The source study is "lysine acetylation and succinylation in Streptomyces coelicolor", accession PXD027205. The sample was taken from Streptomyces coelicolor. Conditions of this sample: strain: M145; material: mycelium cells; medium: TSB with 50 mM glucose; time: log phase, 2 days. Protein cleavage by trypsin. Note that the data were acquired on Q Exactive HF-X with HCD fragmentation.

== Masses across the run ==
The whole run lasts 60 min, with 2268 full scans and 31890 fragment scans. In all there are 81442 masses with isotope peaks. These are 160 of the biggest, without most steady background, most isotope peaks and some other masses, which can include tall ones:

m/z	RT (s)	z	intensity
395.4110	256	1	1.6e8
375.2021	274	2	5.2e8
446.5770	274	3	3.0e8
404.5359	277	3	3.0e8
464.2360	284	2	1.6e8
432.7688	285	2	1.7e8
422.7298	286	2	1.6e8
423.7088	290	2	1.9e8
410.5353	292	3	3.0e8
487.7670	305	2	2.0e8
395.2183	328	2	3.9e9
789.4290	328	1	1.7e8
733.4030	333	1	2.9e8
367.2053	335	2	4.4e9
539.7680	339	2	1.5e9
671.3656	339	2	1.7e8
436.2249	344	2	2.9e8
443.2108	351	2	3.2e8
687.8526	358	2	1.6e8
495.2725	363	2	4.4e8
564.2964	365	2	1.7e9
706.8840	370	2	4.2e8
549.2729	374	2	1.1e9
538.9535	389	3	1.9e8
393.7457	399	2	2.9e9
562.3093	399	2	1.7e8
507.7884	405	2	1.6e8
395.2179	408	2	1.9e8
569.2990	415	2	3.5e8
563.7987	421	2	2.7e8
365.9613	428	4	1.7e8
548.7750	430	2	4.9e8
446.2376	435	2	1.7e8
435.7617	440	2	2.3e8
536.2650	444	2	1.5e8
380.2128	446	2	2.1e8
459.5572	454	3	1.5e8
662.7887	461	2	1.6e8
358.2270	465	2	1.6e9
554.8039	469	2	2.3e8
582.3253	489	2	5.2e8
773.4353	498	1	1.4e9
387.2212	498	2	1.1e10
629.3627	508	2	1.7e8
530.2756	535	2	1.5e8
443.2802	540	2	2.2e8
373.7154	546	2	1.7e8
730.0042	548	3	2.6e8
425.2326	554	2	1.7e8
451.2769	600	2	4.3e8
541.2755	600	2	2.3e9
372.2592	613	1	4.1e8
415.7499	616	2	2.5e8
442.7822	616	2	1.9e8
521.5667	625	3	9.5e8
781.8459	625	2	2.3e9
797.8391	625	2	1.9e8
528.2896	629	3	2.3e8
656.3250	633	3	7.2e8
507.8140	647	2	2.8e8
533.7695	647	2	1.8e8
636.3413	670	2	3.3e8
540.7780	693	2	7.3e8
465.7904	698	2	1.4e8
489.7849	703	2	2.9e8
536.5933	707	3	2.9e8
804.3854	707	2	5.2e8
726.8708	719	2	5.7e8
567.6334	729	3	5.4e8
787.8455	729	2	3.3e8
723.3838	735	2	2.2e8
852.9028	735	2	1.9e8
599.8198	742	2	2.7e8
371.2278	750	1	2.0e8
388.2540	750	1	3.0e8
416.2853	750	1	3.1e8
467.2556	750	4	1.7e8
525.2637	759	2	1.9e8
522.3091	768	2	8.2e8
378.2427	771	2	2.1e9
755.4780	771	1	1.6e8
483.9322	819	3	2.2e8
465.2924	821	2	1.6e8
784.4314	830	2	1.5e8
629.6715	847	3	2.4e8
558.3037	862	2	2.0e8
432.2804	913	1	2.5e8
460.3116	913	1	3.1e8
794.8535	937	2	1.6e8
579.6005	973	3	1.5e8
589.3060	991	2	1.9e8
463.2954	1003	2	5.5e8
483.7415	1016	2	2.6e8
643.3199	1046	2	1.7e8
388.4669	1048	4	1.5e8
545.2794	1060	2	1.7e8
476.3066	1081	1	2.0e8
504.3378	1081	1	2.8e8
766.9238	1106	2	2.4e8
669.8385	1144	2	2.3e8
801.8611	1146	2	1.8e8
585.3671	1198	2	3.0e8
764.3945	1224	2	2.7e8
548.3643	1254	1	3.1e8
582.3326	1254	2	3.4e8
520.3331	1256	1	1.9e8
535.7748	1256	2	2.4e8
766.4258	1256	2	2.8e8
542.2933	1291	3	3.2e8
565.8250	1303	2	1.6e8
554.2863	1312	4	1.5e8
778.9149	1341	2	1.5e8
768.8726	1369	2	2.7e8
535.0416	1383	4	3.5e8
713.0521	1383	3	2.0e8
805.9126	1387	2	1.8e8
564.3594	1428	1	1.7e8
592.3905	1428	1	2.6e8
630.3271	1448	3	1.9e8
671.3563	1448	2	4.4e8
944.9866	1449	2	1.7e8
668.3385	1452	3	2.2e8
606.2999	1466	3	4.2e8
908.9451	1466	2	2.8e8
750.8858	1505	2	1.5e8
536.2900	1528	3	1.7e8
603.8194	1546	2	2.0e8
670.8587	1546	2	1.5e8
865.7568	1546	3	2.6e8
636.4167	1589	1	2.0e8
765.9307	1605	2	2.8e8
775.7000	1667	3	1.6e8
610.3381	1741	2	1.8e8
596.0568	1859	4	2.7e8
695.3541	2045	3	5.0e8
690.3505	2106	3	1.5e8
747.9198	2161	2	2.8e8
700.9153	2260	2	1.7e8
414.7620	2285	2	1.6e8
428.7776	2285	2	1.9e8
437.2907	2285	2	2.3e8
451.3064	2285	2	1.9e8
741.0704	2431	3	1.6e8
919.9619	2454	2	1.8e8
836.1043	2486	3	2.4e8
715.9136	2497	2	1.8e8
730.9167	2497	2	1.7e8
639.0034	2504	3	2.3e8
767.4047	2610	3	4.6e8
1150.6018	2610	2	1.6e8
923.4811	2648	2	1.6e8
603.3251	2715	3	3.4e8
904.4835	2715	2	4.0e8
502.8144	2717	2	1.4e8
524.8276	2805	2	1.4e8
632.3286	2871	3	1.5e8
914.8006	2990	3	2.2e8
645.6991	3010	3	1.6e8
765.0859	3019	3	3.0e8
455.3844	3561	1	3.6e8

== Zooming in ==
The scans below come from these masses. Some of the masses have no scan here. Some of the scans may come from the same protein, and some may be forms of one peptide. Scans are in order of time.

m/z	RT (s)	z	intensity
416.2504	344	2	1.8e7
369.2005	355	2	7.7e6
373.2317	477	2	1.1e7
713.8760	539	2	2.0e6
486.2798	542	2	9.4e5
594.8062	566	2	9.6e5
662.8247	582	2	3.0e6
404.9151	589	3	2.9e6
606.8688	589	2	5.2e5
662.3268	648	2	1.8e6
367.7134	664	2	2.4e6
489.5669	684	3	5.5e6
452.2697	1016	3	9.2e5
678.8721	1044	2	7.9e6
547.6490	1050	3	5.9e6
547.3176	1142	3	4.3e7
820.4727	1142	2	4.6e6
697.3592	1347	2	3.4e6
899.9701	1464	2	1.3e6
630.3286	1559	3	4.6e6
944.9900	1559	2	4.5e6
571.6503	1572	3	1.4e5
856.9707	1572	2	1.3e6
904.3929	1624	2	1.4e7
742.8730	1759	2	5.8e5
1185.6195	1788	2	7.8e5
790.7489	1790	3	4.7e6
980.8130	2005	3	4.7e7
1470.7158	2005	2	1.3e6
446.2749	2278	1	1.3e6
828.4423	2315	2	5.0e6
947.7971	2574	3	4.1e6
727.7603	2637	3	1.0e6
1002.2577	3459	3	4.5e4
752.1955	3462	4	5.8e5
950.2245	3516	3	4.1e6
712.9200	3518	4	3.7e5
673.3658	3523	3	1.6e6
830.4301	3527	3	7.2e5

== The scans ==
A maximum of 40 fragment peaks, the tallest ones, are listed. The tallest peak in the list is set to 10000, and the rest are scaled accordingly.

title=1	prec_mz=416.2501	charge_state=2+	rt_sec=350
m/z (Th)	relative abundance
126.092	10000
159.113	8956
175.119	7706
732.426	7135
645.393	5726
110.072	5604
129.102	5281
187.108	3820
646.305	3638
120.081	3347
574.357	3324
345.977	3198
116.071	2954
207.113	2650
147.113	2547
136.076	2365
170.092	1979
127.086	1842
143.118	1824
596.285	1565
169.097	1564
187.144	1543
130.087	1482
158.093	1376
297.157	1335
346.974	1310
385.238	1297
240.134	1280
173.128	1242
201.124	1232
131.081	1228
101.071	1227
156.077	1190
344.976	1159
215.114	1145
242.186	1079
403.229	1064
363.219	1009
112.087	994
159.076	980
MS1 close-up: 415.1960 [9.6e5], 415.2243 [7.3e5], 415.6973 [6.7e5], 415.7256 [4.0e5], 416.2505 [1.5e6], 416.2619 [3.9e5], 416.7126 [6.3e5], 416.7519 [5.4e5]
Peak labels: [(126.092, "immonium K(ac)-NH3"), (129.102, "y1-H2O+"), (130.087, "y1-NH3+"), (143.118, "immonium K(ac)"), (147.113, "y1+"), (159.113, "a2+"), (169.097, "b2-H2O+"), (187.108, "b2+"), (240.134, "b3-H2O+"), (242.186, "y2-H2O+"), (297.157, "b4-H2O+"), (574.357, "y5+"), (645.393, "y6+"), (732.426, "y7+")]
Call: VSAGSK(ac)LK (almost certain, 99%)

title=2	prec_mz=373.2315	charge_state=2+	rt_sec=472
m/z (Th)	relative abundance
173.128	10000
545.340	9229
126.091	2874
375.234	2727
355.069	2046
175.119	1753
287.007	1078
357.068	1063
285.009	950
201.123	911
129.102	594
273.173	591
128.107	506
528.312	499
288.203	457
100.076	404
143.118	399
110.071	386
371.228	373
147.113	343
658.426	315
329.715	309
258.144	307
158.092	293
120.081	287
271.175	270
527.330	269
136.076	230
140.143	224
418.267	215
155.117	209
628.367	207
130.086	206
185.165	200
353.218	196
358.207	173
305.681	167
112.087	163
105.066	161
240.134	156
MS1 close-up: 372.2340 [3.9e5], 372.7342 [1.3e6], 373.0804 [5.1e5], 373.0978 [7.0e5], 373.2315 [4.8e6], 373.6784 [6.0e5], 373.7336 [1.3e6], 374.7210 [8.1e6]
Peak labels: [(112.087, "immonium R-NH3"), (158.092, "y1-NH3+"), (173.128, "a2+"), (175.119, "y1+"), (201.123, "b2+"), (240.134, "b3-H2O+"), (258.144, "b3+"), (271.175, "y2-NH3+"), (273.173, "y5++"), (288.203, "y2+"), (329.715, "y6++"), (353.218, "b4-H2O+"), (358.207, "y3-NH3+"), (371.228, "b4+"), (375.234, "y3+"), (527.330, "y5-H2O+"), (528.312, "y5-NH3+"), (545.340, "y5+"), (658.426, "y6+")]
Call: SLGLSLR (highly likely, 95%)

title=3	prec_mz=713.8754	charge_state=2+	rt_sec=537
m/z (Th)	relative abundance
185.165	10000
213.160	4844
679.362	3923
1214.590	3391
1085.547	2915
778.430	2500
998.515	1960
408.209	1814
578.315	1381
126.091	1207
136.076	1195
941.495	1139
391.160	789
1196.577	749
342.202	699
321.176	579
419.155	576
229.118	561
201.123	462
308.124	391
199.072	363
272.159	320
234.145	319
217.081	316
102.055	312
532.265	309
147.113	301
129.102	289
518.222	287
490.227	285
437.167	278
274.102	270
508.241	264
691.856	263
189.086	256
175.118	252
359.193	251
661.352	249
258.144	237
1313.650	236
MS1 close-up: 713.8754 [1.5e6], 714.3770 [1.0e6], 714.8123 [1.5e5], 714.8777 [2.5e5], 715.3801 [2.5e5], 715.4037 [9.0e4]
Peak labels: [(102.055, "immonium E"), (126.091, "immonium K(ac)-NH3"), (129.102, "y1-H2O+"), (136.076, "immonium Y"), (147.113, "y1+"), (185.165, "a2+"), (189.086, "internal ES-CO"), (199.072, "internal ES-H2O"), (201.123, "internal VT"), (213.160, "b2+"), (217.081, "internal ES"), (229.118, "internal VE"), (234.145, "y2+"), (258.144, "internal K(ac)S"), (272.159, "internal TK(ac)"), (274.102, "internal ESG"), (308.124, "internal SGY"), (321.176, "y3+"), (342.202, "b3+"), (359.193, "internal TK(ac)S"), (408.209, "y4+"), (437.167, "internal ESGY"), (578.315, "y5+"), (661.352, "y6-H2O+"), (679.362, "y6+"), (778.430, "y7+"), (941.495, "y8+"), (998.515, "y9+"), (1085.547, "y10+"), (1196.577, "y11-H2O+"), (1214.590, "y11+"), (1313.650, "y12+")]
Call: LVESGYVTK(ac)SSSK (almost certain, 99%)

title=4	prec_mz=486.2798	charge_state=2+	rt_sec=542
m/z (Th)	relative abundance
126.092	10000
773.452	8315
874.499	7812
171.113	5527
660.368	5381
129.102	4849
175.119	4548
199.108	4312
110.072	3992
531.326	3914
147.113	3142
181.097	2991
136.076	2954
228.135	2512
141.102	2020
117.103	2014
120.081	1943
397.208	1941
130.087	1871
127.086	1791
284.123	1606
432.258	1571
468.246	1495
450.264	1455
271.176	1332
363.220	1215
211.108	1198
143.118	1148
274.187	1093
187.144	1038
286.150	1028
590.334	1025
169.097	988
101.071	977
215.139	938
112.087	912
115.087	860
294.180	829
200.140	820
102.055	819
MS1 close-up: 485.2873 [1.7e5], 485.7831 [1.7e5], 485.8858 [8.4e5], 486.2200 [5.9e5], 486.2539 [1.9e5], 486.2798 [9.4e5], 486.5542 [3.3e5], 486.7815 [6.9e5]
Peak labels: [(102.055, "immonium E"), (112.087, "immonium R-NH3"), (126.092, "immonium K(ac)-NH3"), (143.118, "immonium K(ac)"), (171.113, "a2+"), (175.119, "y1+"), (181.097, "b2-H2O+"), (187.144, "internal TL-CO"), (199.108, "b2+"), (215.139, "internal TL"), (294.180, "b3-H2O+"), (432.258, "y3+"), (531.326, "y4+"), (660.368, "y5+"), (773.452, "y6+"), (874.499, "y7+")]
Call: PTLEVK(ac)SR (almost certain, 99%)

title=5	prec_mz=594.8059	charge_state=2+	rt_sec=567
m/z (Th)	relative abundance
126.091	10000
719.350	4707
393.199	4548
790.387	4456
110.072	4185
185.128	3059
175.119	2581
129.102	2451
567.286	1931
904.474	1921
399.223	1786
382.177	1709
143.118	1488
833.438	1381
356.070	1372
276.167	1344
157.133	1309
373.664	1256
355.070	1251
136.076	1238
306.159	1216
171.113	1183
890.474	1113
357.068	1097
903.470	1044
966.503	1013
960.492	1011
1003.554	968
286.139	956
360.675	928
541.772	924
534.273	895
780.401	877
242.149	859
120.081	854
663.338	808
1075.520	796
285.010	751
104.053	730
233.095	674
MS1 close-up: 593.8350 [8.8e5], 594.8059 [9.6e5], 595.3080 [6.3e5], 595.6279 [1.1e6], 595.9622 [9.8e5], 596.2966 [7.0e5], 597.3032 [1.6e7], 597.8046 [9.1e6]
Peak labels: [(104.053, "immonium M"), (126.091, "immonium K(ac)-NH3"), (143.118, "immonium K(ac)"), (175.119, "y1+"), (306.159, "y2+"), (399.223, "b3+"), (534.273, "y4+"), (719.350, "y6+"), (790.387, "y7+"), (960.492, "y8+"), (1075.520, "y9+")]
Call: LDK(ac)AGQVEMR (almost certain, 99%)

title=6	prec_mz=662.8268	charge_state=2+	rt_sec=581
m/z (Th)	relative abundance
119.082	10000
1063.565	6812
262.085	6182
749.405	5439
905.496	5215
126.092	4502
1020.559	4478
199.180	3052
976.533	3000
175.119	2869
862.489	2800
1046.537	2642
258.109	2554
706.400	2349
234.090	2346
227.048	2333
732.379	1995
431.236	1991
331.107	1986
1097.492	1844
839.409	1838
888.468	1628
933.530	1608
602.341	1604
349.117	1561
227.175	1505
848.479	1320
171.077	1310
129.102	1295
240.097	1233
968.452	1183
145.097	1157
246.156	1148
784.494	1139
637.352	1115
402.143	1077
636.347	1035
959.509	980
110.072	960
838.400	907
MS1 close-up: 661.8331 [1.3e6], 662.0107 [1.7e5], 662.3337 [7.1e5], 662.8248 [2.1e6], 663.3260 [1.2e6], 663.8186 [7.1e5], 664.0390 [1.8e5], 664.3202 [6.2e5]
Peak labels: [(175.119, "y1+"), (234.090, "a2+"), (246.156, "y2+"), (262.085, "b2+"), (331.107, "b3-H2O+"), (349.117, "b3+"), (402.143, "b4-H2O+"), (431.236, "y4+"), (602.341, "y5+"), (732.379, "y6-NH3+"), (749.405, "y6+"), (848.479, "y7+"), (888.468, "y8-NH3+"), (905.496, "y8+"), (959.509, "y9-NH3+"), (976.533, "y9+"), (1046.537, "y10-NH3+"), (1063.565, "y10+")]
Call: TC(cam)SAGVFK(carb)NAAR (highly likely, 90%)

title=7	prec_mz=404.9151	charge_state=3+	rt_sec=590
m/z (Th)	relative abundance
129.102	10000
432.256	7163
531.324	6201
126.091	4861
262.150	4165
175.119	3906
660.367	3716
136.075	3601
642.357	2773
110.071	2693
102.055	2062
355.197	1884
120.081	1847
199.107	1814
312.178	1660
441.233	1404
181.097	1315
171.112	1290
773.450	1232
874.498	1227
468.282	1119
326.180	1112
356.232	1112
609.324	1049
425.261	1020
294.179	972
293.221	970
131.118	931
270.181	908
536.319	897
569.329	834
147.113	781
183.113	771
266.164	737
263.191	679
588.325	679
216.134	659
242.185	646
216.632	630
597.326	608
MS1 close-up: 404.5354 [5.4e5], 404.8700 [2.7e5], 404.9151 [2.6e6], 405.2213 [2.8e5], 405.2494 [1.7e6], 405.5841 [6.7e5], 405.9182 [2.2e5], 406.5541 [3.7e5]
Against scan 4, this peptide measures about 241.18 Da heavier. Recurring here: scan 4's y1+, y3+, y4+, y5+, y6+ and y7+.
Peak labels: [(102.055, "immonium E"), (126.091, "immonium K(ac)-NH3"), (175.119, "y1+"), (216.632, "y3++"), (242.185, "b2+"), (262.150, "y2+"), (266.164, "y4++"), (432.256, "y3+"), (441.233, "internal PTLE"), (531.324, "y4+"), (642.357, "y5-H2O+"), (660.367, "y5+"), (773.450, "y6+"), (874.498, "y7+")]
Call: IKPTLEVK(ac)SR (almost certain, 99%)

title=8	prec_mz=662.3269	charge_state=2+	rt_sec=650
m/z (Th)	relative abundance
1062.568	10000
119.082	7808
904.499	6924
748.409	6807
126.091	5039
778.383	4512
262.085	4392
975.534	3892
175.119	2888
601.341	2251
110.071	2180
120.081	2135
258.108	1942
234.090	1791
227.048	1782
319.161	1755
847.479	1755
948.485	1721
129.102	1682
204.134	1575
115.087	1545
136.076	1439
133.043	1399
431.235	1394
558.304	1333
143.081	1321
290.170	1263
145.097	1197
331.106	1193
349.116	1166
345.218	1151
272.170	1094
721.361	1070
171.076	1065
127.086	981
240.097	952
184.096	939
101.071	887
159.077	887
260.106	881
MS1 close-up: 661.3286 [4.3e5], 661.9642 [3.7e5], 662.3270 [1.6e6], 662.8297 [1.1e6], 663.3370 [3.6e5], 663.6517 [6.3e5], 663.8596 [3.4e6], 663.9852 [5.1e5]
Relative to scan 6, the neutral mass is about 1.00 Da lighter. Recurring here: scan 6's b2+, b3+, y1+ and y4+. Shifted by that mass: that scan's y5+ to 601.341, y6+ to 748.409, y7+ to 847.479, y8+ to 904.499, y9+ to 975.534.
Peak labels: [(115.087, "internal AA-CO"), (120.081, "immonium F"), (126.091, "immonium K(ac)-NH3"), (133.043, "immonium C(cam)"), (143.081, "internal AA"), (159.077, "internal SA"), (175.119, "y1+"), (234.090, "a2+"), (262.085, "b2+"), (331.106, "b3-H2O+"), (349.116, "b3+"), (431.235, "y4+"), (601.341, "y5+"), (748.409, "y6+"), (847.479, "y7+"), (904.499, "y8+"), (975.534, "y9+"), (1062.568, "y10+")]
Call: TC(cam)SAGVFK(ac)NAAR (almost certain, 99%)

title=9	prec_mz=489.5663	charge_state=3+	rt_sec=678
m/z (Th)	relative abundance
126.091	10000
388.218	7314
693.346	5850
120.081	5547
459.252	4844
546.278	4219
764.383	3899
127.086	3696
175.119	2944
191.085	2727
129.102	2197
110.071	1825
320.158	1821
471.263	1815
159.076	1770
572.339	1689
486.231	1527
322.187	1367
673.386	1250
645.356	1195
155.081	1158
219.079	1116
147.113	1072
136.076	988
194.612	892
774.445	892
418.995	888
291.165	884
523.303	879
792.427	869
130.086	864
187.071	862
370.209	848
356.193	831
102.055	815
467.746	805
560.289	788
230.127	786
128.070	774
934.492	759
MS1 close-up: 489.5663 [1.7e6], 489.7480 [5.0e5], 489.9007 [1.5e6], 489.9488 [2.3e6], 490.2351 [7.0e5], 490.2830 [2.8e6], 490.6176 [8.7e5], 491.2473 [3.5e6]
Peak labels: [(102.055, "immonium E"), (110.071, "immonium H"), (120.081, "immonium F"), (126.091, "immonium K(ac)-NH3"), (136.076, "immonium Y"), (175.119, "y1+"), (356.193, "internal NK(ac)A"), (467.746, "y7++"), (546.278, "y4+"), (693.346, "y5+"), (764.383, "y6+"), (934.492, "y7+")]
Call: MAESNK(ac)AFAHYR (highly likely, 90%)

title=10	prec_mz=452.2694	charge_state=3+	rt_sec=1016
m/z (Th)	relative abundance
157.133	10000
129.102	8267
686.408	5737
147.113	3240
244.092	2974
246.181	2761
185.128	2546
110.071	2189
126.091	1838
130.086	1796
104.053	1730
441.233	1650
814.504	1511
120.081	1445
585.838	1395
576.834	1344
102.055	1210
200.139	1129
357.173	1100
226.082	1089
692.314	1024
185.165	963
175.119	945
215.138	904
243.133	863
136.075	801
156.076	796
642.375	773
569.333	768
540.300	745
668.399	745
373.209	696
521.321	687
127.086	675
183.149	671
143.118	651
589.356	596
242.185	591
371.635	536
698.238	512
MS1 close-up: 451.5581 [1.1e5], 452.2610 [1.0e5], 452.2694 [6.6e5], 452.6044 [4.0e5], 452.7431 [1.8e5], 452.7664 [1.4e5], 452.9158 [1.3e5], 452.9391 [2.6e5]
Peak labels: [(102.055, "immonium E"), (129.102, "y1-H2O+"), (130.086, "y1-NH3+"), (147.113, "y1+"), (157.133, "a2+"), (185.128, "b2+"), (215.138, "internal TL"), (226.082, "internal EN-H2O"), (242.185, "internal IK"), (243.133, "internal LE"), (244.092, "internal EN"), (246.181, "y2+"), (441.233, "internal PTLE"), (521.321, "y9++"), (540.300, "internal PTLEV"), (576.834, "y10-H2O++"), (585.838, "y10++"), (589.356, "y5+"), (642.375, "y11++"), (668.399, "y6-H2O+"), (686.408, "y6+"), (814.504, "y7+")]
Call: ALENIKPTLEVK (almost certain, 99%)

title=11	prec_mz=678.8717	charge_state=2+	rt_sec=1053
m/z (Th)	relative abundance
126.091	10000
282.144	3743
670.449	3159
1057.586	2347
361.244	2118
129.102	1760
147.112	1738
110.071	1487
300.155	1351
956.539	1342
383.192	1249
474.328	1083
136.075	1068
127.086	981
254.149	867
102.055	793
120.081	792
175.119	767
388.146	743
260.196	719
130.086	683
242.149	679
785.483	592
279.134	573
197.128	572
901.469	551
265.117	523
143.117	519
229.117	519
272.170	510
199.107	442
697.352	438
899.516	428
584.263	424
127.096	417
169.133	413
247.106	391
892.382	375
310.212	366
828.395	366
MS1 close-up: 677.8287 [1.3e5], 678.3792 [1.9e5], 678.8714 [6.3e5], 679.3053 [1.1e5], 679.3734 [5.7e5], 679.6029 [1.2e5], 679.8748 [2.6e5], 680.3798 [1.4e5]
Peak labels: [(102.055, "a1+"), (126.091, "immonium K(ac)-NH3"), (127.096, "immonium K(ac)-NH3 iso1"), (129.102, "y1-H2O+"), (130.086, "y1-NH3+"), (143.117, "immonium K(ac)"), (147.112, "y1+"), (169.133, "internal PV-CO"), (197.128, "internal PV"), (260.196, "y2+"), (282.144, "b2-H2O+"), (300.155, "b2+"), (310.212, "internal PVI"), (361.244, "y3+"), (383.192, "b3-H2O+"), (388.146, "internal TGND"), (474.328, "y4+"), (670.449, "y6+"), (899.516, "y8+"), (956.539, "y9+"), (1057.586, "y10+")]
Call: EK(ac)TGNDPVITLK (almost certain, 99%)

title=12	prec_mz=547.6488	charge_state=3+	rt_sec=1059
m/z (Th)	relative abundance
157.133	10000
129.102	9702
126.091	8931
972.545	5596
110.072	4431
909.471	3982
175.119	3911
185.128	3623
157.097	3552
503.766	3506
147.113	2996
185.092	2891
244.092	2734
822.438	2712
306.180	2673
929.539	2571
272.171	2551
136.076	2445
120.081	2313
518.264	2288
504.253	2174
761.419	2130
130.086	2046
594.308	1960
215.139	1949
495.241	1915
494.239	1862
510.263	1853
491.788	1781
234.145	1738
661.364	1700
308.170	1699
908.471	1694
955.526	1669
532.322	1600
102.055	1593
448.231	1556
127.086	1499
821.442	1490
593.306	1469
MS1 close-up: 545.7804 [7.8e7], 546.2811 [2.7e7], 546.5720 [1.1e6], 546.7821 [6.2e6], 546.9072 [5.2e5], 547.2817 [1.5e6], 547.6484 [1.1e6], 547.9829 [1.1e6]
Peak labels: [(102.055, "immonium E"), (157.133, "a2+"), (175.119, "y1+"), (185.128, "b2+"), (532.322, "y4+"), (661.364, "y5+"), (955.526, "y8-NH3+"), (972.545, "y8+")]
Call: ALENIKPTLEVK(carb)SR (less likely, 35%)

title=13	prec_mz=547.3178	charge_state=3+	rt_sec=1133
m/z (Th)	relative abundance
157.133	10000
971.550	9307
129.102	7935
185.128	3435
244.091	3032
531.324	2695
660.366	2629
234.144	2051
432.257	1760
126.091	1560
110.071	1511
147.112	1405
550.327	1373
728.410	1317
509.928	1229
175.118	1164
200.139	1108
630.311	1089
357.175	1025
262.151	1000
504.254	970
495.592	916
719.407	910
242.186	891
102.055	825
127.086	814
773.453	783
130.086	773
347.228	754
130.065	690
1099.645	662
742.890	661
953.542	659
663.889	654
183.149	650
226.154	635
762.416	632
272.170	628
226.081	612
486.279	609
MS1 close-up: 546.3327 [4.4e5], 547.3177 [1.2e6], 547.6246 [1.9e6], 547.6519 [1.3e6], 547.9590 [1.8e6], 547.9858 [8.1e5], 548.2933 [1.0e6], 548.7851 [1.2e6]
Relative to scan 7, this peptide measures about 427.21 Da heavier. Shared peaks include that scan's y1+, y2+, y3+, y4+, y5+ and y6+.
Peak labels: [(102.055, "immonium E"), (126.091, "immonium K(ac)-NH3"), (157.133, "a2+"), (175.118, "y1+"), (185.128, "b2+"), (226.081, "internal EN-H2O"), (226.154, "internal KP"), (242.186, "internal IK"), (244.091, "internal EN"), (262.151, "y2+"), (357.175, "internal LEN"), (432.257, "y3+"), (486.279, "y8++"), (531.324, "y4+"), (550.327, "y9++"), (660.366, "y5+"), (663.889, "y11++"), (719.407, "y12-H2O++"), (728.410, "y12++"), (773.453, "y6+"), (953.542, "y8-H2O+"), (971.550, "y8+"), (1099.645, "y9+")]
Call: ALENIKPTLEVK(ac)SR (almost certain, 99%)

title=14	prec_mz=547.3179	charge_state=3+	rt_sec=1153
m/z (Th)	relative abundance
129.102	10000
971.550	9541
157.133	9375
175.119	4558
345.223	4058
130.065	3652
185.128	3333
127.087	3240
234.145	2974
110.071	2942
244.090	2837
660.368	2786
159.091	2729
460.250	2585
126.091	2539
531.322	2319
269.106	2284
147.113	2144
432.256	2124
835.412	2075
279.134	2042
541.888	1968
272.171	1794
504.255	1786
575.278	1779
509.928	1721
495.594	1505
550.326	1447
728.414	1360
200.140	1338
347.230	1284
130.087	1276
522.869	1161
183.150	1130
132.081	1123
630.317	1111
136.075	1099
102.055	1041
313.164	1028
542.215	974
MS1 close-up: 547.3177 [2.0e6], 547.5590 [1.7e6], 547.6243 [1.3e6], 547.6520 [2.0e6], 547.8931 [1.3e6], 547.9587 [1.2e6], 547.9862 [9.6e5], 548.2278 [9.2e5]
The same precursor as scan 13 and at about the same time. Shared peaks include scan 13's b2+, y1+, y3+, y4+, y5+, y8+, y9++ and y12++.
Peak labels: [(102.055, "immonium E"), (126.091, "immonium K(ac)-NH3"), (157.133, "a2+"), (175.119, "y1+"), (185.128, "b2+"), (432.256, "y3+"), (531.322, "y4+"), (550.326, "y9++"), (660.368, "y5+"), (728.414, "y12++"), (971.550, "y8+")]
Call: ALENIKPTLEVK(ac)SR (almost certain, 99%)

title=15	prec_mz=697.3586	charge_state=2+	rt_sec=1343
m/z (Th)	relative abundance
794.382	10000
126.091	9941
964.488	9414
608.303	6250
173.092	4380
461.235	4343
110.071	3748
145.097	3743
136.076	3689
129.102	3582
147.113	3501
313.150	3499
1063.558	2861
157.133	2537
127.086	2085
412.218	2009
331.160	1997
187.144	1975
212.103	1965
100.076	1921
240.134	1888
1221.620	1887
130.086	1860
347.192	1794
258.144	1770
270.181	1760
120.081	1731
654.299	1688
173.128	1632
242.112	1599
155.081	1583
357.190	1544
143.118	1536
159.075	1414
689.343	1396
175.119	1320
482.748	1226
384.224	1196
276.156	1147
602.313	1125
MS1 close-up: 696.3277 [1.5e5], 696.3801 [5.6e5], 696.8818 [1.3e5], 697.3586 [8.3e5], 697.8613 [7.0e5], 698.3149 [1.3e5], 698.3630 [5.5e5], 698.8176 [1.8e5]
Peak labels: [(120.081, "immonium F"), (126.091, "immonium K(ac)-NH3"), (129.102, "y1-H2O+"), (130.086, "y1-NH3+"), (143.118, "immonium K(ac)"), (145.097, "a2+"), (147.113, "y1+"), (155.081, "b2-H2O+"), (159.075, "internal TG"), (173.092, "b2+"), (212.103, "b3-H2O+"), (258.144, "y2-H2O+"), (270.181, "internal VK(ac)"), (276.156, "y2+"), (313.150, "b4-H2O+"), (331.160, "b4+"), (347.192, "y3+"), (357.190, "internal K(ac)W"), (412.218, "b5-H2O+"), (461.235, "y4+"), (482.748, "y7++"), (602.313, "y10-H2O++"), (608.303, "y5+"), (794.382, "y6+"), (964.488, "y7+"), (1063.558, "y8+"), (1221.620, "y10+")]
Call: ATGTVK(ac)WFNAEK (almost certain, 99%)

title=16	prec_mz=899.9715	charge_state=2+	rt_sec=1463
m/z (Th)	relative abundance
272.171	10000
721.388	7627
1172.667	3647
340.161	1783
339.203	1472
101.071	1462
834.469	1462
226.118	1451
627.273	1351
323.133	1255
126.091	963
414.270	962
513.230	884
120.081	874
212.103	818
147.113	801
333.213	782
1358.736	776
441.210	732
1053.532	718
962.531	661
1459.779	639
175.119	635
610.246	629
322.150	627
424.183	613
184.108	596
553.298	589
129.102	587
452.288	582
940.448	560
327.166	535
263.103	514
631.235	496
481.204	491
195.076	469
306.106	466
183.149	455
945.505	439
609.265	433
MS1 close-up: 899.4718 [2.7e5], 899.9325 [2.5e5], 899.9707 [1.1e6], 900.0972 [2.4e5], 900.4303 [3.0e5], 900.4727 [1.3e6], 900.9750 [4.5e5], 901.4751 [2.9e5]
Peak labels: [(101.071, "immonium Q"), (129.102, "y1-H2O+"), (147.113, "y1+"), (184.108, "a2+"), (195.076, "b2-NH3+"), (212.103, "b2+"), (226.118, "internal PQ"), (322.150, "b3-H2O+"), (323.133, "b3-NH3+"), (327.166, "internal PQT"), (333.213, "y3+"), (339.203, "internal PIQ"), (340.161, "b3+"), (424.183, "b4-NH3+"), (441.210, "b4+"), (452.288, "internal PIQI"), (481.204, "b5-NH3+"), (513.230, "internal PQTGE"), (553.298, "y5+"), (609.265, "b6-H2O+"), (610.246, "b6-NH3+"), (627.273, "b6+"), (721.388, "y7+"), (834.469, "y8+"), (945.505, "y9-NH3+"), (962.531, "y9+"), (1172.667, "y11+"), (1358.736, "y13+"), (1459.779, "y14+")]
Call: NPQTGEPIQIPAGYSVK (almost certain, 99%)

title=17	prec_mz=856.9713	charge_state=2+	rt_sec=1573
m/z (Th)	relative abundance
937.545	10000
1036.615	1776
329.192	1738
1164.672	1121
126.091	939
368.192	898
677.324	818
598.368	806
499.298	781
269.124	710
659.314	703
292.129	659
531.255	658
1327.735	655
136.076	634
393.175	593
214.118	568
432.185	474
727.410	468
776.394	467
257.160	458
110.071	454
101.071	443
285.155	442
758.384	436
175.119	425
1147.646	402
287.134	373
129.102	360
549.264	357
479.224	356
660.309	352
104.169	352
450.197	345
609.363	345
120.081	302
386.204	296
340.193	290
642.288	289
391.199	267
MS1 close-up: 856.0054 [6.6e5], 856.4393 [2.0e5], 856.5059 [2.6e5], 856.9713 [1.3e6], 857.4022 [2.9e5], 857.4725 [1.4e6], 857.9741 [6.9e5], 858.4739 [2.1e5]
Peak labels: [(101.071, "immonium Q"), (126.091, "immonium K(ac)-NH3"), (129.102, "a2+"), (136.076, "immonium Y"), (175.119, "y1+"), (214.118, "b3+"), (257.160, "a4+"), (285.155, "b4+"), (287.134, "internal GGAT"), (292.129, "internal YQ"), (329.192, "y3+"), (368.192, "b5-H2O+"), (386.204, "b5+"), (391.199, "internal YQV"), (393.175, "internal TYQ"), (499.298, "y4+"), (531.255, "b6-H2O+"), (549.264, "b6+"), (598.368, "y5+"), (609.363, "internal PIEVK(ac)"), (659.314, "b7-H2O+"), (677.324, "b7+"), (727.410, "y6+"), (758.384, "b8-H2O+"), (776.394, "b8+"), (937.545, "y8+"), (1036.615, "y9+"), (1147.646, "y10-NH3+"), (1164.672, "y10+"), (1327.735, "y11+")]
Call: VGGATYQVPIEVK(ac)PGR (almost certain, 99%)

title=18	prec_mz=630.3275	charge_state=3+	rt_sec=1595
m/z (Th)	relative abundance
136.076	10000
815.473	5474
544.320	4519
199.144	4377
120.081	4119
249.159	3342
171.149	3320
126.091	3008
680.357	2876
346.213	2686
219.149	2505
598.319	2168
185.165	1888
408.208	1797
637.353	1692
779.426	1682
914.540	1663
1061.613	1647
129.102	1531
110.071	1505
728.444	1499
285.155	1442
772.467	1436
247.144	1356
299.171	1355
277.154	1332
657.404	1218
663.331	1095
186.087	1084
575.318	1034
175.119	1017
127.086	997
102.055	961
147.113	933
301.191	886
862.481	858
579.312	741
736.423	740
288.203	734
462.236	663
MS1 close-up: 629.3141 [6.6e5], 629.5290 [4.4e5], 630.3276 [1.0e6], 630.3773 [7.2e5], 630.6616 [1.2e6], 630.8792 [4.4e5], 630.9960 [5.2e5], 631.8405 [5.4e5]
Peak labels: [(102.055, "immonium E"), (129.102, "y1-H2O+"), (136.076, "immonium Y"), (147.113, "y1+"), (249.159, "a2+"), (277.154, "b2+"), (299.171, "internal IAN"), (408.208, "y4+"), (462.236, "b4+"), (575.318, "b5+"), (579.312, "y5+"), (663.331, "y6-NH3+"), (680.357, "y6+"), (779.426, "y7+")]
Call: YIANLVESGYVTK(carb)SSSK (highly likely, 90%)

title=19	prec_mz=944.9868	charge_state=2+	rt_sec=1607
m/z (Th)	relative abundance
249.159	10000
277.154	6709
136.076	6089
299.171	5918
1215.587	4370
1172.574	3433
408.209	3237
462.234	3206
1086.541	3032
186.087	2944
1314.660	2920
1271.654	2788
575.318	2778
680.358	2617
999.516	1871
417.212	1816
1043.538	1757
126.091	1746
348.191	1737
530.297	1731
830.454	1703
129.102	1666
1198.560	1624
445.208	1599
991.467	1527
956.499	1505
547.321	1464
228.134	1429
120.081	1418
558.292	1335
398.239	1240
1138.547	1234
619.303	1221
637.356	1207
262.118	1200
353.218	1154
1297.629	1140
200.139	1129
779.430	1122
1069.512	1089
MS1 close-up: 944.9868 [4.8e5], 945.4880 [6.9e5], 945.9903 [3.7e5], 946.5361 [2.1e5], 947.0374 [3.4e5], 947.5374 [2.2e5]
The same neutral mass as scan 18, at another charge and at about the same time. Recurring here: that scan's b2+, b4+, b5+, y4+, y6+ and y7+.
Peak labels: [(129.102, "y1-H2O+"), (136.076, "immonium Y"), (186.087, "internal AN"), (200.139, "internal NL-CO"), (228.134, "internal NL"), (249.159, "a2+"), (277.154, "b2+"), (299.171, "internal IAN"), (348.191, "b3+"), (398.239, "internal ANLV"), (408.209, "y4+"), (445.208, "b4-NH3+"), (462.234, "b4+"), (547.321, "a5+"), (558.292, "b5-NH3+"), (575.318, "b5+"), (680.358, "y6+"), (779.430, "y7+"), (999.516, "y9+"), (1069.512, "y10-NH3+"), (1086.541, "y10+"), (1198.560, "y11-NH3+"), (1215.587, "y11+"), (1297.629, "y12-NH3+"), (1314.660, "y12+")]
Call: YIANLVESGYVTK(carb)SSSK (highly likely, 90%)

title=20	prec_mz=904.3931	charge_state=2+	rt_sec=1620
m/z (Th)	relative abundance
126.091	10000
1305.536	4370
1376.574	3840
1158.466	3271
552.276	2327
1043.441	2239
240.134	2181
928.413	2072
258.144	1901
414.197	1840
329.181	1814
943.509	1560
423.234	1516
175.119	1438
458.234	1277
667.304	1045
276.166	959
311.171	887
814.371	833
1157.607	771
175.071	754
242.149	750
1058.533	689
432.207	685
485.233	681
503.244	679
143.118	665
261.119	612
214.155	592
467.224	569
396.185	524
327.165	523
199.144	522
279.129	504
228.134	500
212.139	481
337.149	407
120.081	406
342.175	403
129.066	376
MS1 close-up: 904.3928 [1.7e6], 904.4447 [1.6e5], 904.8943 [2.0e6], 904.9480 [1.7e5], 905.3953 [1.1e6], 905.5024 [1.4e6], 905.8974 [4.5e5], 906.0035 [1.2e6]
Peak labels: [(120.081, "immonium F"), (126.091, "immonium K(ac)-NH3"), (143.118, "immonium K(ac)"), (175.071, "b2+"), (175.119, "y1+"), (214.155, "internal K(ac)A-CO"), (240.134, "internal SK(ac)-H2O"), (242.149, "internal K(ac)A"), (258.144, "internal SK(ac)"), (276.166, "y2+"), (311.171, "internal SK(ac)A-H2O"), (329.181, "internal SK(ac)A"), (414.197, "b4-H2O+"), (423.234, "y3+"), (432.207, "b4+"), (485.233, "b5-H2O+"), (503.244, "b5+"), (552.276, "y4+"), (667.304, "y5+"), (814.371, "y6+"), (928.413, "y7+"), (1043.441, "y8+"), (1158.466, "y9+"), (1305.536, "y10+"), (1376.574, "y11+")]
Call: SSSK(ac)AFDDNFDEFTR (almost certain, 99%)

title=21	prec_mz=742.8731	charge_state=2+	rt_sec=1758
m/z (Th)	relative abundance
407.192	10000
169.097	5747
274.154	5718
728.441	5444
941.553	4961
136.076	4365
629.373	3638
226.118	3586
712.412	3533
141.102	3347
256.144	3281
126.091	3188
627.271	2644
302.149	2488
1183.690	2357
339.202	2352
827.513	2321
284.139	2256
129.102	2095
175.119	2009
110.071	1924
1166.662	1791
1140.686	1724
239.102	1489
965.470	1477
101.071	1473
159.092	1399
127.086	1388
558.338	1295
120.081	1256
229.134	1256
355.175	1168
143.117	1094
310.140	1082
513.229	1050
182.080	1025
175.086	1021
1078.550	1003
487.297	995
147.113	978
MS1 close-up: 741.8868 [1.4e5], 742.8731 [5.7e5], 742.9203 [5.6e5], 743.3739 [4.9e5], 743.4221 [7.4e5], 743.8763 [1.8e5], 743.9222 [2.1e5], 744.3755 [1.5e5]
Compared with scan 16, this peptide measures about 314.20 Da lighter. The peaks in common include scan 16's b6+. Shifted by that mass: scan 16's y5+ to 239.102 (y2+ here), y7+ to 407.192 (y4+ here).
Peak labels: [(101.071, "immonium Q"), (136.076, "immonium Y"), (182.080, "y1+"), (226.118, "internal PAG"), (239.102, "y2+"), (310.140, "y3+"), (339.202, "internal PIQ"), (407.192, "y4+"), (513.229, "internal PQTGE"), (627.271, "b6+"), (965.470, "b9+"), (1078.550, "b10+")]
Call: NPQTGEPIQIPAGY (highly likely, 90%)

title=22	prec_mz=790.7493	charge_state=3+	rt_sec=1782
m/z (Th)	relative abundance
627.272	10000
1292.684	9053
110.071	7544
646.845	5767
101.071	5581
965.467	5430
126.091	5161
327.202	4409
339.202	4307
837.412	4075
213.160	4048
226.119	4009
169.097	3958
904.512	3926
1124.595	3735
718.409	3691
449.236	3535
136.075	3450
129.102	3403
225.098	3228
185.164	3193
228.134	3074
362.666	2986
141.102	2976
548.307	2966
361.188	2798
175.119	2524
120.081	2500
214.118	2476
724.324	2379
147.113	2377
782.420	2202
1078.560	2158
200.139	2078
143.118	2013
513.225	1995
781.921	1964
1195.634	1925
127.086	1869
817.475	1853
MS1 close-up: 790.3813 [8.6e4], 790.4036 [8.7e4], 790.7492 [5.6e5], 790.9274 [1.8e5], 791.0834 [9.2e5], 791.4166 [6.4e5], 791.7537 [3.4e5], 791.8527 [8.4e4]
Against scan 16, this peptide measures about 571.30 Da heavier. The peaks in common include that scan's b6+ and y1+. Shifted by that mass: scan 16's y3+ to 904.512 (y9+ here), y5+ to 1124.595 (y11+ here), y7+ to 1292.684 (y13+ here).
Peak labels: [(101.071, "immonium Q"), (126.091, "immonium K(ac)-NH3"), (129.102, "y1-H2O+"), (136.075, "immonium Y"), (141.102, "internal PA-CO"), (143.118, "immonium K(ac)"), (147.113, "y1+"), (169.097, "internal PA"), (226.119, "internal PQ"), (339.202, "internal PIQ"), (449.236, "y5+"), (548.307, "y6+"), (627.272, "b6+"), (646.845, "y13++"), (718.409, "y7+"), (724.324, "b7+"), (817.475, "y8+"), (837.412, "b8+"), (904.512, "y9+"), (965.467, "b9+"), (1078.560, "b10+"), (1124.595, "y11+"), (1195.634, "y12+"), (1292.684, "y13+")]
Call: NPQTGEPIQIPAGYSVK(ac)VSAGSK (almost certain, 99%)

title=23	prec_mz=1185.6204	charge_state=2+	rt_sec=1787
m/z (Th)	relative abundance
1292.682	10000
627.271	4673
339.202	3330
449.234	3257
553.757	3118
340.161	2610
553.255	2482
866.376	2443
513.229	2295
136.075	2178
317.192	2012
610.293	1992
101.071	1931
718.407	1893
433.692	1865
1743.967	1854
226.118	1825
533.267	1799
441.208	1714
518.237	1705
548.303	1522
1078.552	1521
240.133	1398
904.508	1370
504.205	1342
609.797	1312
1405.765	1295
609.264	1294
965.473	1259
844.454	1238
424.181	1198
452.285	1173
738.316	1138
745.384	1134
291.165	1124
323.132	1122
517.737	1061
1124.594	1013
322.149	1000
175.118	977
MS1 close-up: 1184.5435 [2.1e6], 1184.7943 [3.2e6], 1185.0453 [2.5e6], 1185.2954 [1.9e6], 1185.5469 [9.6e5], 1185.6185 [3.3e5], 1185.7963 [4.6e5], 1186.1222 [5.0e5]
The same neutral mass as scan 22, in a different charge state and at about the same time. Recurring here: scan 22's b9+, b10+, y5+, y6+, y7+, y9+, y11+ and y13+.
Peak labels: [(101.071, "immonium Q"), (136.075, "immonium Y"), (226.118, "internal PQ"), (291.165, "y3+"), (322.149, "b3-H2O+"), (323.132, "b3-NH3+"), (339.202, "internal PIQ"), (340.161, "b3+"), (424.181, "b4-NH3+"), (441.208, "b4+"), (449.234, "y5+"), (452.285, "internal PIQI"), (513.229, "internal PQTGE"), (548.303, "y6+"), (609.264, "b6-H2O+"), (627.271, "b6+"), (718.407, "y7+"), (904.508, "y9+"), (965.473, "b9+"), (1078.552, "b10+"), (1124.594, "y11+"), (1292.682, "y13+"), (1405.765, "y14+"), (1743.967, "y17+")]
Call: NPQTGEPIQIPAGYSVK(ac)VSAGSK (almost certain, 99%)

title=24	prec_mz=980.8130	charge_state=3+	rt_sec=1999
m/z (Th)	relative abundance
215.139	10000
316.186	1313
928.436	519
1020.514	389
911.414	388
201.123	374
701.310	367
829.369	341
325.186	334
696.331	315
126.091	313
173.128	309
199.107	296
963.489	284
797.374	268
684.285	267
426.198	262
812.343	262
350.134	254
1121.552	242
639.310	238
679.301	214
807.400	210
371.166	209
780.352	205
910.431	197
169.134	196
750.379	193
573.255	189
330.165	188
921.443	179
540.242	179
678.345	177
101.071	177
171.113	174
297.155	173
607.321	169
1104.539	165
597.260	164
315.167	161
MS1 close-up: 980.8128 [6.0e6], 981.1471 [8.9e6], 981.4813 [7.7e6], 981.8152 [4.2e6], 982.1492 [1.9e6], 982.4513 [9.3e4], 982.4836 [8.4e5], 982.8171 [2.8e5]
Peak labels: [(101.071, "immonium Q"), (126.091, "immonium K(ac)-NH3"), (171.113, "internal TP-CO"), (173.128, "a2+"), (199.107, "internal TP"), (201.123, "b2+"), (215.139, "y2+"), (297.155, "internal PQA"), (315.167, "internal QVS"), (316.186, "y3+"), (325.186, "internal GPK(ac)"), (330.165, "b3+"), (350.134, "internal SFD"), (371.166, "internal NQQ"), (426.198, "internal PQAE"), (540.242, "internal PQAEN"), (573.255, "b5+"), (639.310, "internal PQAENV"), (684.285, "b6-NH3+"), (701.310, "b6+"), (812.343, "b7-NH3+"), (829.369, "b7+"), (910.431, "b8-H2O+"), (911.414, "b8-NH3+"), (928.436, "b8+"), (963.489, "y18++")]
Call: SLEENQQVSFDVTQGPK(ac)GPQAENVTPV (highly likely, 90%)

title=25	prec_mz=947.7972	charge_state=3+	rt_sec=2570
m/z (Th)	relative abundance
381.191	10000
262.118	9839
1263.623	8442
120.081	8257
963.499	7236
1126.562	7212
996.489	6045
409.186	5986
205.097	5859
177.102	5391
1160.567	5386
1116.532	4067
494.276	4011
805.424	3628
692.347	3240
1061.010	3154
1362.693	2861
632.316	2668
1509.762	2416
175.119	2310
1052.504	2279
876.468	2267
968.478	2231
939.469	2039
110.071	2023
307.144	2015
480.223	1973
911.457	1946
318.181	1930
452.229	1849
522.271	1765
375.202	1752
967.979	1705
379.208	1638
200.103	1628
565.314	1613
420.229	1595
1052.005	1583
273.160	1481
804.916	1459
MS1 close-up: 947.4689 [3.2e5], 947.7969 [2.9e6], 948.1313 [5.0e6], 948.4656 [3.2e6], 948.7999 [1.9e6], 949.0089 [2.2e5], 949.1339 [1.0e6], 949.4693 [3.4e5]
Peak labels: [(110.071, "immonium H"), (120.081, "immonium F"), (175.119, "y1+"), (177.102, "a2+"), (200.103, "internal AQ"), (205.097, "b2+"), (262.118, "b3+"), (318.181, "internal GFI"), (379.208, "y3+"), (381.191, "a4+"), (409.186, "b4+"), (494.276, "a5+"), (522.271, "b5+"), (632.316, "y11++"), (692.347, "y6+"), (804.916, "y14++"), (805.424, "y7+"), (876.468, "y8+"), (939.469, "y17++"), (963.499, "y9+"), (967.979, "y18++"), (968.478, "y18++ iso1"), (996.489, "y19++"), (1052.005, "y20-H2O++"), (1052.504, "y20-NH3++"), (1061.010, "y20++"), (1116.532, "y21-NH3++"), (1126.562, "y10+"), (1160.567, "y22++"), (1263.623, "y11+"), (1362.693, "y12+"), (1509.762, "y13+")]
Call: GFGFIAQEGGGPDVFVHYSAINAQGFR (almost certain, 99%)

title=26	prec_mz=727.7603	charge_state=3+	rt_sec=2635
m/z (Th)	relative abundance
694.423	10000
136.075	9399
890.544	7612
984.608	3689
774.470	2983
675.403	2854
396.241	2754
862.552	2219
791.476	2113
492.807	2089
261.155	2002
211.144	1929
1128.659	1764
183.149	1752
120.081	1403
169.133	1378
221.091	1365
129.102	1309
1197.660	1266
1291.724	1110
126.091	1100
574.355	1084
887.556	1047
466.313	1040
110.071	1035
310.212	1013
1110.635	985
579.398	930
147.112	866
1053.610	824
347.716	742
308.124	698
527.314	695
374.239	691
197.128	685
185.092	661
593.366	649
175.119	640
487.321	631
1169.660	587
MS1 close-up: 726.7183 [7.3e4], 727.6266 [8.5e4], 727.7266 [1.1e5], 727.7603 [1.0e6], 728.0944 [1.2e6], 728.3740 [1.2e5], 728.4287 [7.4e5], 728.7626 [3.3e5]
Peak labels: [(129.102, "y1-H2O+"), (136.075, "immonium Y"), (147.112, "y1+"), (169.133, "internal PV-CO"), (183.149, "internal PL-CO"), (185.092, "internal SP"), (197.128, "internal PV"), (211.144, "internal PL"), (221.091, "internal YG"), (261.155, "y2+"), (308.124, "internal YGS"), (310.212, "internal PVI"), (347.716, "b6++"), (374.239, "y3+"), (396.241, "b7++"), (466.313, "b4+"), (487.321, "y4+"), (492.807, "y9++"), (574.355, "y5+"), (579.398, "b5+"), (675.403, "y6+"), (694.423, "b6+"), (774.470, "y7+"), (791.476, "b7+"), (862.552, "a8+"), (887.556, "y8+"), (890.544, "b8+"), (984.608, "y9+"), (1053.610, "b9+"), (1110.635, "b10+"), (1128.659, "y11+"), (1169.660, "a11+"), (1197.660, "b11+"), (1291.724, "y12+")]
Call: RPVIIDPVYGSPLVTSLINK (almost certain, 99%)

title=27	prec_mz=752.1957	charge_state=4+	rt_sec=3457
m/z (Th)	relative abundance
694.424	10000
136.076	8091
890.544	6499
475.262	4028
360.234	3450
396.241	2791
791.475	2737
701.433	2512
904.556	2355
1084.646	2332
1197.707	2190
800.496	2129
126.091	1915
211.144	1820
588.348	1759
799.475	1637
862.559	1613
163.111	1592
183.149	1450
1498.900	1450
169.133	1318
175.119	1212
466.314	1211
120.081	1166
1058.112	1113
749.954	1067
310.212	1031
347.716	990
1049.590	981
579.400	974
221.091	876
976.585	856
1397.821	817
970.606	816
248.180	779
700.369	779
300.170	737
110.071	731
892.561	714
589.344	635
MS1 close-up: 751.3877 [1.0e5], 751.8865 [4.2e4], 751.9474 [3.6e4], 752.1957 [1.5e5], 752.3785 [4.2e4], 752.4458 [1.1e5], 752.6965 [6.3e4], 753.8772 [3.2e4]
Peak labels: [(126.091, "immonium K(ac)-NH3"), (136.076, "immonium Y"), (175.119, "y1+"), (183.149, "internal PL-CO"), (211.144, "internal PL"), (221.091, "internal YG"), (310.212, "internal PVI"), (347.716, "b6++"), (360.234, "y3+"), (396.241, "b7++"), (466.314, "b4+"), (475.262, "y4+"), (579.400, "b5+"), (588.348, "y5+"), (694.424, "b6+"), (701.433, "y6+"), (749.954, "y13++"), (791.475, "b7+"), (799.475, "y14++"), (800.496, "y7+"), (890.544, "b8+"), (904.556, "y16++"), (970.606, "y8+"), (976.585, "y18++"), (1049.590, "y19-NH3++"), (1058.112, "y19++"), (1084.646, "y9+"), (1498.900, "y13+")]
Call: RPVIIDPVYGSPLVTSLINK(ac)VLLN(deam)GKR as its M+1 isotope (highly likely, 90%)

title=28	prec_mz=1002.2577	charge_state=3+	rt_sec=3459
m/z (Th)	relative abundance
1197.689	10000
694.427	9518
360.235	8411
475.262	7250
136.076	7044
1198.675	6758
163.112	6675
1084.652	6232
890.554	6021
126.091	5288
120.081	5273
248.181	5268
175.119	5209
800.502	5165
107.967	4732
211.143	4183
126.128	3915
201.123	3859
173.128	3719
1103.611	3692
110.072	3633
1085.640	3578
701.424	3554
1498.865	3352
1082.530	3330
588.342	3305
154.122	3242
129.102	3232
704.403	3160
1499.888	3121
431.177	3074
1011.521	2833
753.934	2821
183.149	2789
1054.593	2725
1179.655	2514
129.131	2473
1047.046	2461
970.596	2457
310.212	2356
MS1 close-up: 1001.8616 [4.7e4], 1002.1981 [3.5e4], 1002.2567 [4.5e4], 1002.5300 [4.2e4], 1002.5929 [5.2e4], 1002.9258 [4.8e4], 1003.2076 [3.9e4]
Peak labels: [(136.076, "immonium Y"), (175.119, "y1+"), (310.212, "internal PVI"), (360.235, "y3+"), (694.427, "b6+"), (704.403, "b13++"), (753.934, "b14++"), (890.554, "b8+"), (970.596, "y8+"), (1084.652, "y9+"), (1103.611, "b20++"), (1179.655, "b11-H2O+")]
Call: RPVIIDPVYGSPLVTSLINK(carb)VLLNGKR (less likely, 35%)

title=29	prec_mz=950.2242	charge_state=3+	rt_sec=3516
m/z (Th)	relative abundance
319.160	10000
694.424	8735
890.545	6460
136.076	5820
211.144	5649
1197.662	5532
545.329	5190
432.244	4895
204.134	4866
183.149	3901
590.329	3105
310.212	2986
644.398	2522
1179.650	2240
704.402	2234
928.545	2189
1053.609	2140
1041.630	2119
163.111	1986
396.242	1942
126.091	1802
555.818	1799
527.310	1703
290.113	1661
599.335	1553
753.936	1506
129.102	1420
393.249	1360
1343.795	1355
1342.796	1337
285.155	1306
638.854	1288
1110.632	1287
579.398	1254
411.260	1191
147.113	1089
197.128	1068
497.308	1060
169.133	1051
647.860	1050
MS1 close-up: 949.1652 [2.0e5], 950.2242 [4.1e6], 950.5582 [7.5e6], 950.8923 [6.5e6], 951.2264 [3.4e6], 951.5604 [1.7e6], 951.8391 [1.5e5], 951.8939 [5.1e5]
Against scan 26, the neutral mass is about 667.39 Da heavier. The peaks in common include that scan's b5+, b6+, b7++, b8+, b9+, b10+, b11+ and y1+. Shifted by that mass: scan 26's y6+ to 1342.796 (y12+ here).
Peak labels: [(129.102, "y1-H2O+"), (136.076, "immonium Y"), (147.113, "y1+"), (169.133, "internal PV-CO"), (183.149, "internal PL-CO"), (197.128, "internal PV"), (204.134, "y2+"), (211.144, "internal PL"), (285.155, "internal LNG"), (310.212, "internal PVI"), (396.242, "b7++"), (411.260, "internal PLVT"), (527.310, "b9++"), (555.818, "b10++"), (579.398, "b5+"), (590.329, "b11-H2O++"), (599.335, "b11++"), (638.854, "b12-H2O++"), (647.860, "b12++"), (694.424, "b6+"), (704.402, "b13++"), (753.936, "b14++"), (890.545, "b8+"), (1053.609, "b9+"), (1110.632, "b10+"), (1179.650, "b11-H2O+"), (1197.662, "b11+"), (1342.796, "y12+"), (1343.795, "y12+ iso1")]
Call: RPVIIDPVYGSPLVTSLINK(carb)VLLNGK (more likely than not, 80%)

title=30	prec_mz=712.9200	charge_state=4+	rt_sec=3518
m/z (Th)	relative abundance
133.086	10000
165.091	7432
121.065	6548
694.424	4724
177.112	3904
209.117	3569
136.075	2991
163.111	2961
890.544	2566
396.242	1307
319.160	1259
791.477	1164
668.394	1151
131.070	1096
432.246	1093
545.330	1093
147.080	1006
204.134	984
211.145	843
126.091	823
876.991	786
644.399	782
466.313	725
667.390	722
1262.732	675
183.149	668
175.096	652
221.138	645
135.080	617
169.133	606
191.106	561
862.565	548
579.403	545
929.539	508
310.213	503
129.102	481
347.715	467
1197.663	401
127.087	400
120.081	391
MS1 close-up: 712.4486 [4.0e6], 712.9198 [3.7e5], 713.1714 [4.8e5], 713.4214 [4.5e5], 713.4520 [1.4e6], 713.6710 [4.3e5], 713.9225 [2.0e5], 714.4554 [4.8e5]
Relative to scan 26, the neutral mass is about 667.39 Da heavier. Shared peaks include scan 26's b4+, b5+, b6+, b6++, b7+, b7++, b8+ and b11+.
Peak labels: [(126.091, "immonium K(ac)-NH3"), (129.102, "y1-H2O+"), (136.075, "immonium Y"), (204.134, "y2+"), (310.213, "internal PVI"), (319.160, "y3+"), (347.715, "b6++"), (396.242, "b7++"), (432.246, "y4+"), (466.313, "b4+"), (545.330, "y5+"), (579.403, "b5+"), (644.399, "y6+"), (694.424, "b6+"), (791.477, "b7+"), (890.544, "b8+"), (1197.663, "b11+")]
Call: RPVIIDPVYGSPLVTSLINK(ac)VLLN(deam)GK (more likely than not, 80%)

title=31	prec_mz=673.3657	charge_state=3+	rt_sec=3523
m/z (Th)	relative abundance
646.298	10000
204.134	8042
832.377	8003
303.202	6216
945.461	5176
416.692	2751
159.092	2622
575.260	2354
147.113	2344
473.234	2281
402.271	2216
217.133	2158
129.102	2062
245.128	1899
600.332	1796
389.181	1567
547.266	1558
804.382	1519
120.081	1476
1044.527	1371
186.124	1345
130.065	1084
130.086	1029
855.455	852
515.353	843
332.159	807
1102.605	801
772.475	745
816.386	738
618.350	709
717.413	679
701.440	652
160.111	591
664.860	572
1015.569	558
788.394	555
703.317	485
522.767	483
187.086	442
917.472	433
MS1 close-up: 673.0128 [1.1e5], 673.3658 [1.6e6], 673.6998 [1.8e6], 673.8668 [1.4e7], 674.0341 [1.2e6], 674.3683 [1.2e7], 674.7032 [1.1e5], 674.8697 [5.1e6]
Peak labels: none made
Call: unidentified

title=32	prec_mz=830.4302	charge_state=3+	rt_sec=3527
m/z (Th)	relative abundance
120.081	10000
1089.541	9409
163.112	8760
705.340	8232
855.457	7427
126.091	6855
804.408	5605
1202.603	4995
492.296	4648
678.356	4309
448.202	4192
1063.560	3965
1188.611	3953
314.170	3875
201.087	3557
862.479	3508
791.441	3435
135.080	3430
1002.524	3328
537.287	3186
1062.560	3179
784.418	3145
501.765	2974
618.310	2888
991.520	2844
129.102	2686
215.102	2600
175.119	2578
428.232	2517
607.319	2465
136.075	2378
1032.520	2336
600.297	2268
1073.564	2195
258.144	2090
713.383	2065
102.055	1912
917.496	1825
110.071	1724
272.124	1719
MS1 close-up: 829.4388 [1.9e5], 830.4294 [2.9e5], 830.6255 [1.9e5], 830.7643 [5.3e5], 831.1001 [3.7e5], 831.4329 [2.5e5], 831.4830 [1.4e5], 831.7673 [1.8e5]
Peak labels: [(102.055, "immonium E"), (120.081, "immonium F"), (126.091, "immonium K(ac)-NH3"), (129.102, "y1-H2O+"), (201.087, "internal AE"), (258.144, "y2-H2O+"), (272.124, "internal VGD"), (428.232, "b9++"), (448.202, "y4+"), (501.765, "b10++"), (537.287, "b11++"), (600.297, "b6+"), (618.310, "y5+"), (705.340, "y6+"), (713.383, "b7+"), (784.418, "b8+"), (804.408, "y7+"), (855.457, "b9+"), (917.496, "y8+"), (1002.524, "b10+"), (1032.520, "y9+"), (1073.564, "b11+"), (1089.541, "y10+"), (1188.611, "y11+"), (1202.603, "b12+")]
Call: KDADAVLAAFAEVVGDIVSK(ac)GDEK (almost certain, 99%)

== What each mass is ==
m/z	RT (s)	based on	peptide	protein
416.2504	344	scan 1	VSAGSK(ac)LK	hup1
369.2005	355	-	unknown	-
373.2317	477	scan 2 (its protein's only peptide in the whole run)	SLGLSLR	Transcriptional regulator (Q9RJS9) (rests on one peptide)
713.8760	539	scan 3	LVESGYVTK(ac)SSSK	WXG100 family type VII secretion target (Q9L0T5)
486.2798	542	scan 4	PTLEVK(ac)SR	rspG
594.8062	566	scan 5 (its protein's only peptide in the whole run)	LDK(ac)AGQVEMR	Tetratricopeptide repeat protein (Q9S210) (rests on one peptide)
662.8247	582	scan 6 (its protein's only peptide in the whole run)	TC(cam)SAGVFK(carb)NAAR	uvrC (rests on one peptide)
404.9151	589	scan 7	IKPTLEVK(ac)SR	rspG
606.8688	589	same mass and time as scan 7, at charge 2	IKPTLEVK(ac)SR	rspG
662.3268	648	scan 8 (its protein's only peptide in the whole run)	TC(cam)SAGVFK(ac)NAAR	uvrC (rests on one peptide)
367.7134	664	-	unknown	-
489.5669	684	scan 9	MAESNK(ac)AFAHYR	rspG
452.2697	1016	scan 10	ALENIKPTLEVK	rspG
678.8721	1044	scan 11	EK(ac)TGNDPVITLK	rspG
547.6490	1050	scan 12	ALENIKPTLEVK(carb)SR (only a guess)	rspG, if the peptide is right
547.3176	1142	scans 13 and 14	ALENIKPTLEVK(ac)SR	rspG
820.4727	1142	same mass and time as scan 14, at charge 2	ALENIKPTLEVK(ac)SR	rspG
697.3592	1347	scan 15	ATGTVK(ac)WFNAEK	scoF2
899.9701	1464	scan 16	NPQTGEPIQIPAGYSVK	hup1
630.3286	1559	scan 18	YIANLVESGYVTK(carb)SSSK	WXG100 family type VII secretion target (Q9L0T5)
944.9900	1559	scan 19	YIANLVESGYVTK(carb)SSSK	WXG100 family type VII secretion target (Q9L0T5)
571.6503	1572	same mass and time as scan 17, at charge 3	VGGATYQVPIEVK(ac)PGR	rspG
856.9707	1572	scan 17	VGGATYQVPIEVK(ac)PGR	rspG
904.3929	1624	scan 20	SSSK(ac)AFDDNFDEFTR	WXG100 family type VII secretion target (Q9L0T5)
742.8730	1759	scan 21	NPQTGEPIQIPAGY	hup1
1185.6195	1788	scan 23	NPQTGEPIQIPAGYSVK(ac)VSAGSK	hup1
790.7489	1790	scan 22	NPQTGEPIQIPAGYSVK(ac)VSAGSK	hup1
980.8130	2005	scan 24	SLEENQQVSFDVTQGPK(ac)GPQAENVTPV	scoF2
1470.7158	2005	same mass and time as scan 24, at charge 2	SLEENQQVSFDVTQGPK(ac)GPQAENVTPV	scoF2
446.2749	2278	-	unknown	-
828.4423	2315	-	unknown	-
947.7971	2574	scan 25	GFGFIAQEGGGPDVFVHYSAINAQGFR	scoF2
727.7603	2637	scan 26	RPVIIDPVYGSPLVTSLINK	rspG
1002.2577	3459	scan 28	RPVIIDPVYGSPLVTSLINK(carb)VLLNGKR (only a guess)	rspG, if the peptide is right
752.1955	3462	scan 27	RPVIIDPVYGSPLVTSLINK(ac)VLLN(deam)GKR as its M+1 isotope	rspG
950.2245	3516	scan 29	RPVIIDPVYGSPLVTSLINK(carb)VLLNGK (uncertain)	rspG, if the peptide is right
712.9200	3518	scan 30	RPVIIDPVYGSPLVTSLINK(ac)VLLN(deam)GK (uncertain)	rspG, if the peptide is right
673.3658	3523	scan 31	unknown	-
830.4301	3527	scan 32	KDADAVLAAFAEVVGDIVSK(ac)GDEK	hup1

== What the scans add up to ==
- Scans 1, 16, 21, 22, 23 and 32: 5 peptides of DNA-binding protein HU 1 (hup1, P0A3H5). These scans cover residues 19-42 and 63-87 of its 93 residues.
- Scans 3, 18, 19 and 20: 3 peptides of WXG100 family type VII secretion target (SCO4509, Q9L0T5). These scans cover residues 60-87 of its 124 residues.
- Scans 4, 7, 9, 10, 11, 13, 14, 17, 26 and 27: 9 peptides of Small ribosomal subunit protein uS7 (rspG, Q9L0K4). These scans cover residues 10-36, 52-63, 65-78, 80-95 and 144-155 of its 156 residues. Scans 12, 28, 29 and 30 may belong here too.
- Scans 15, 24 and 25: 3 peptides of Cold shock protein (scoF2, Q9L0T9). These scans cover residues 2-67 of its 67 residues.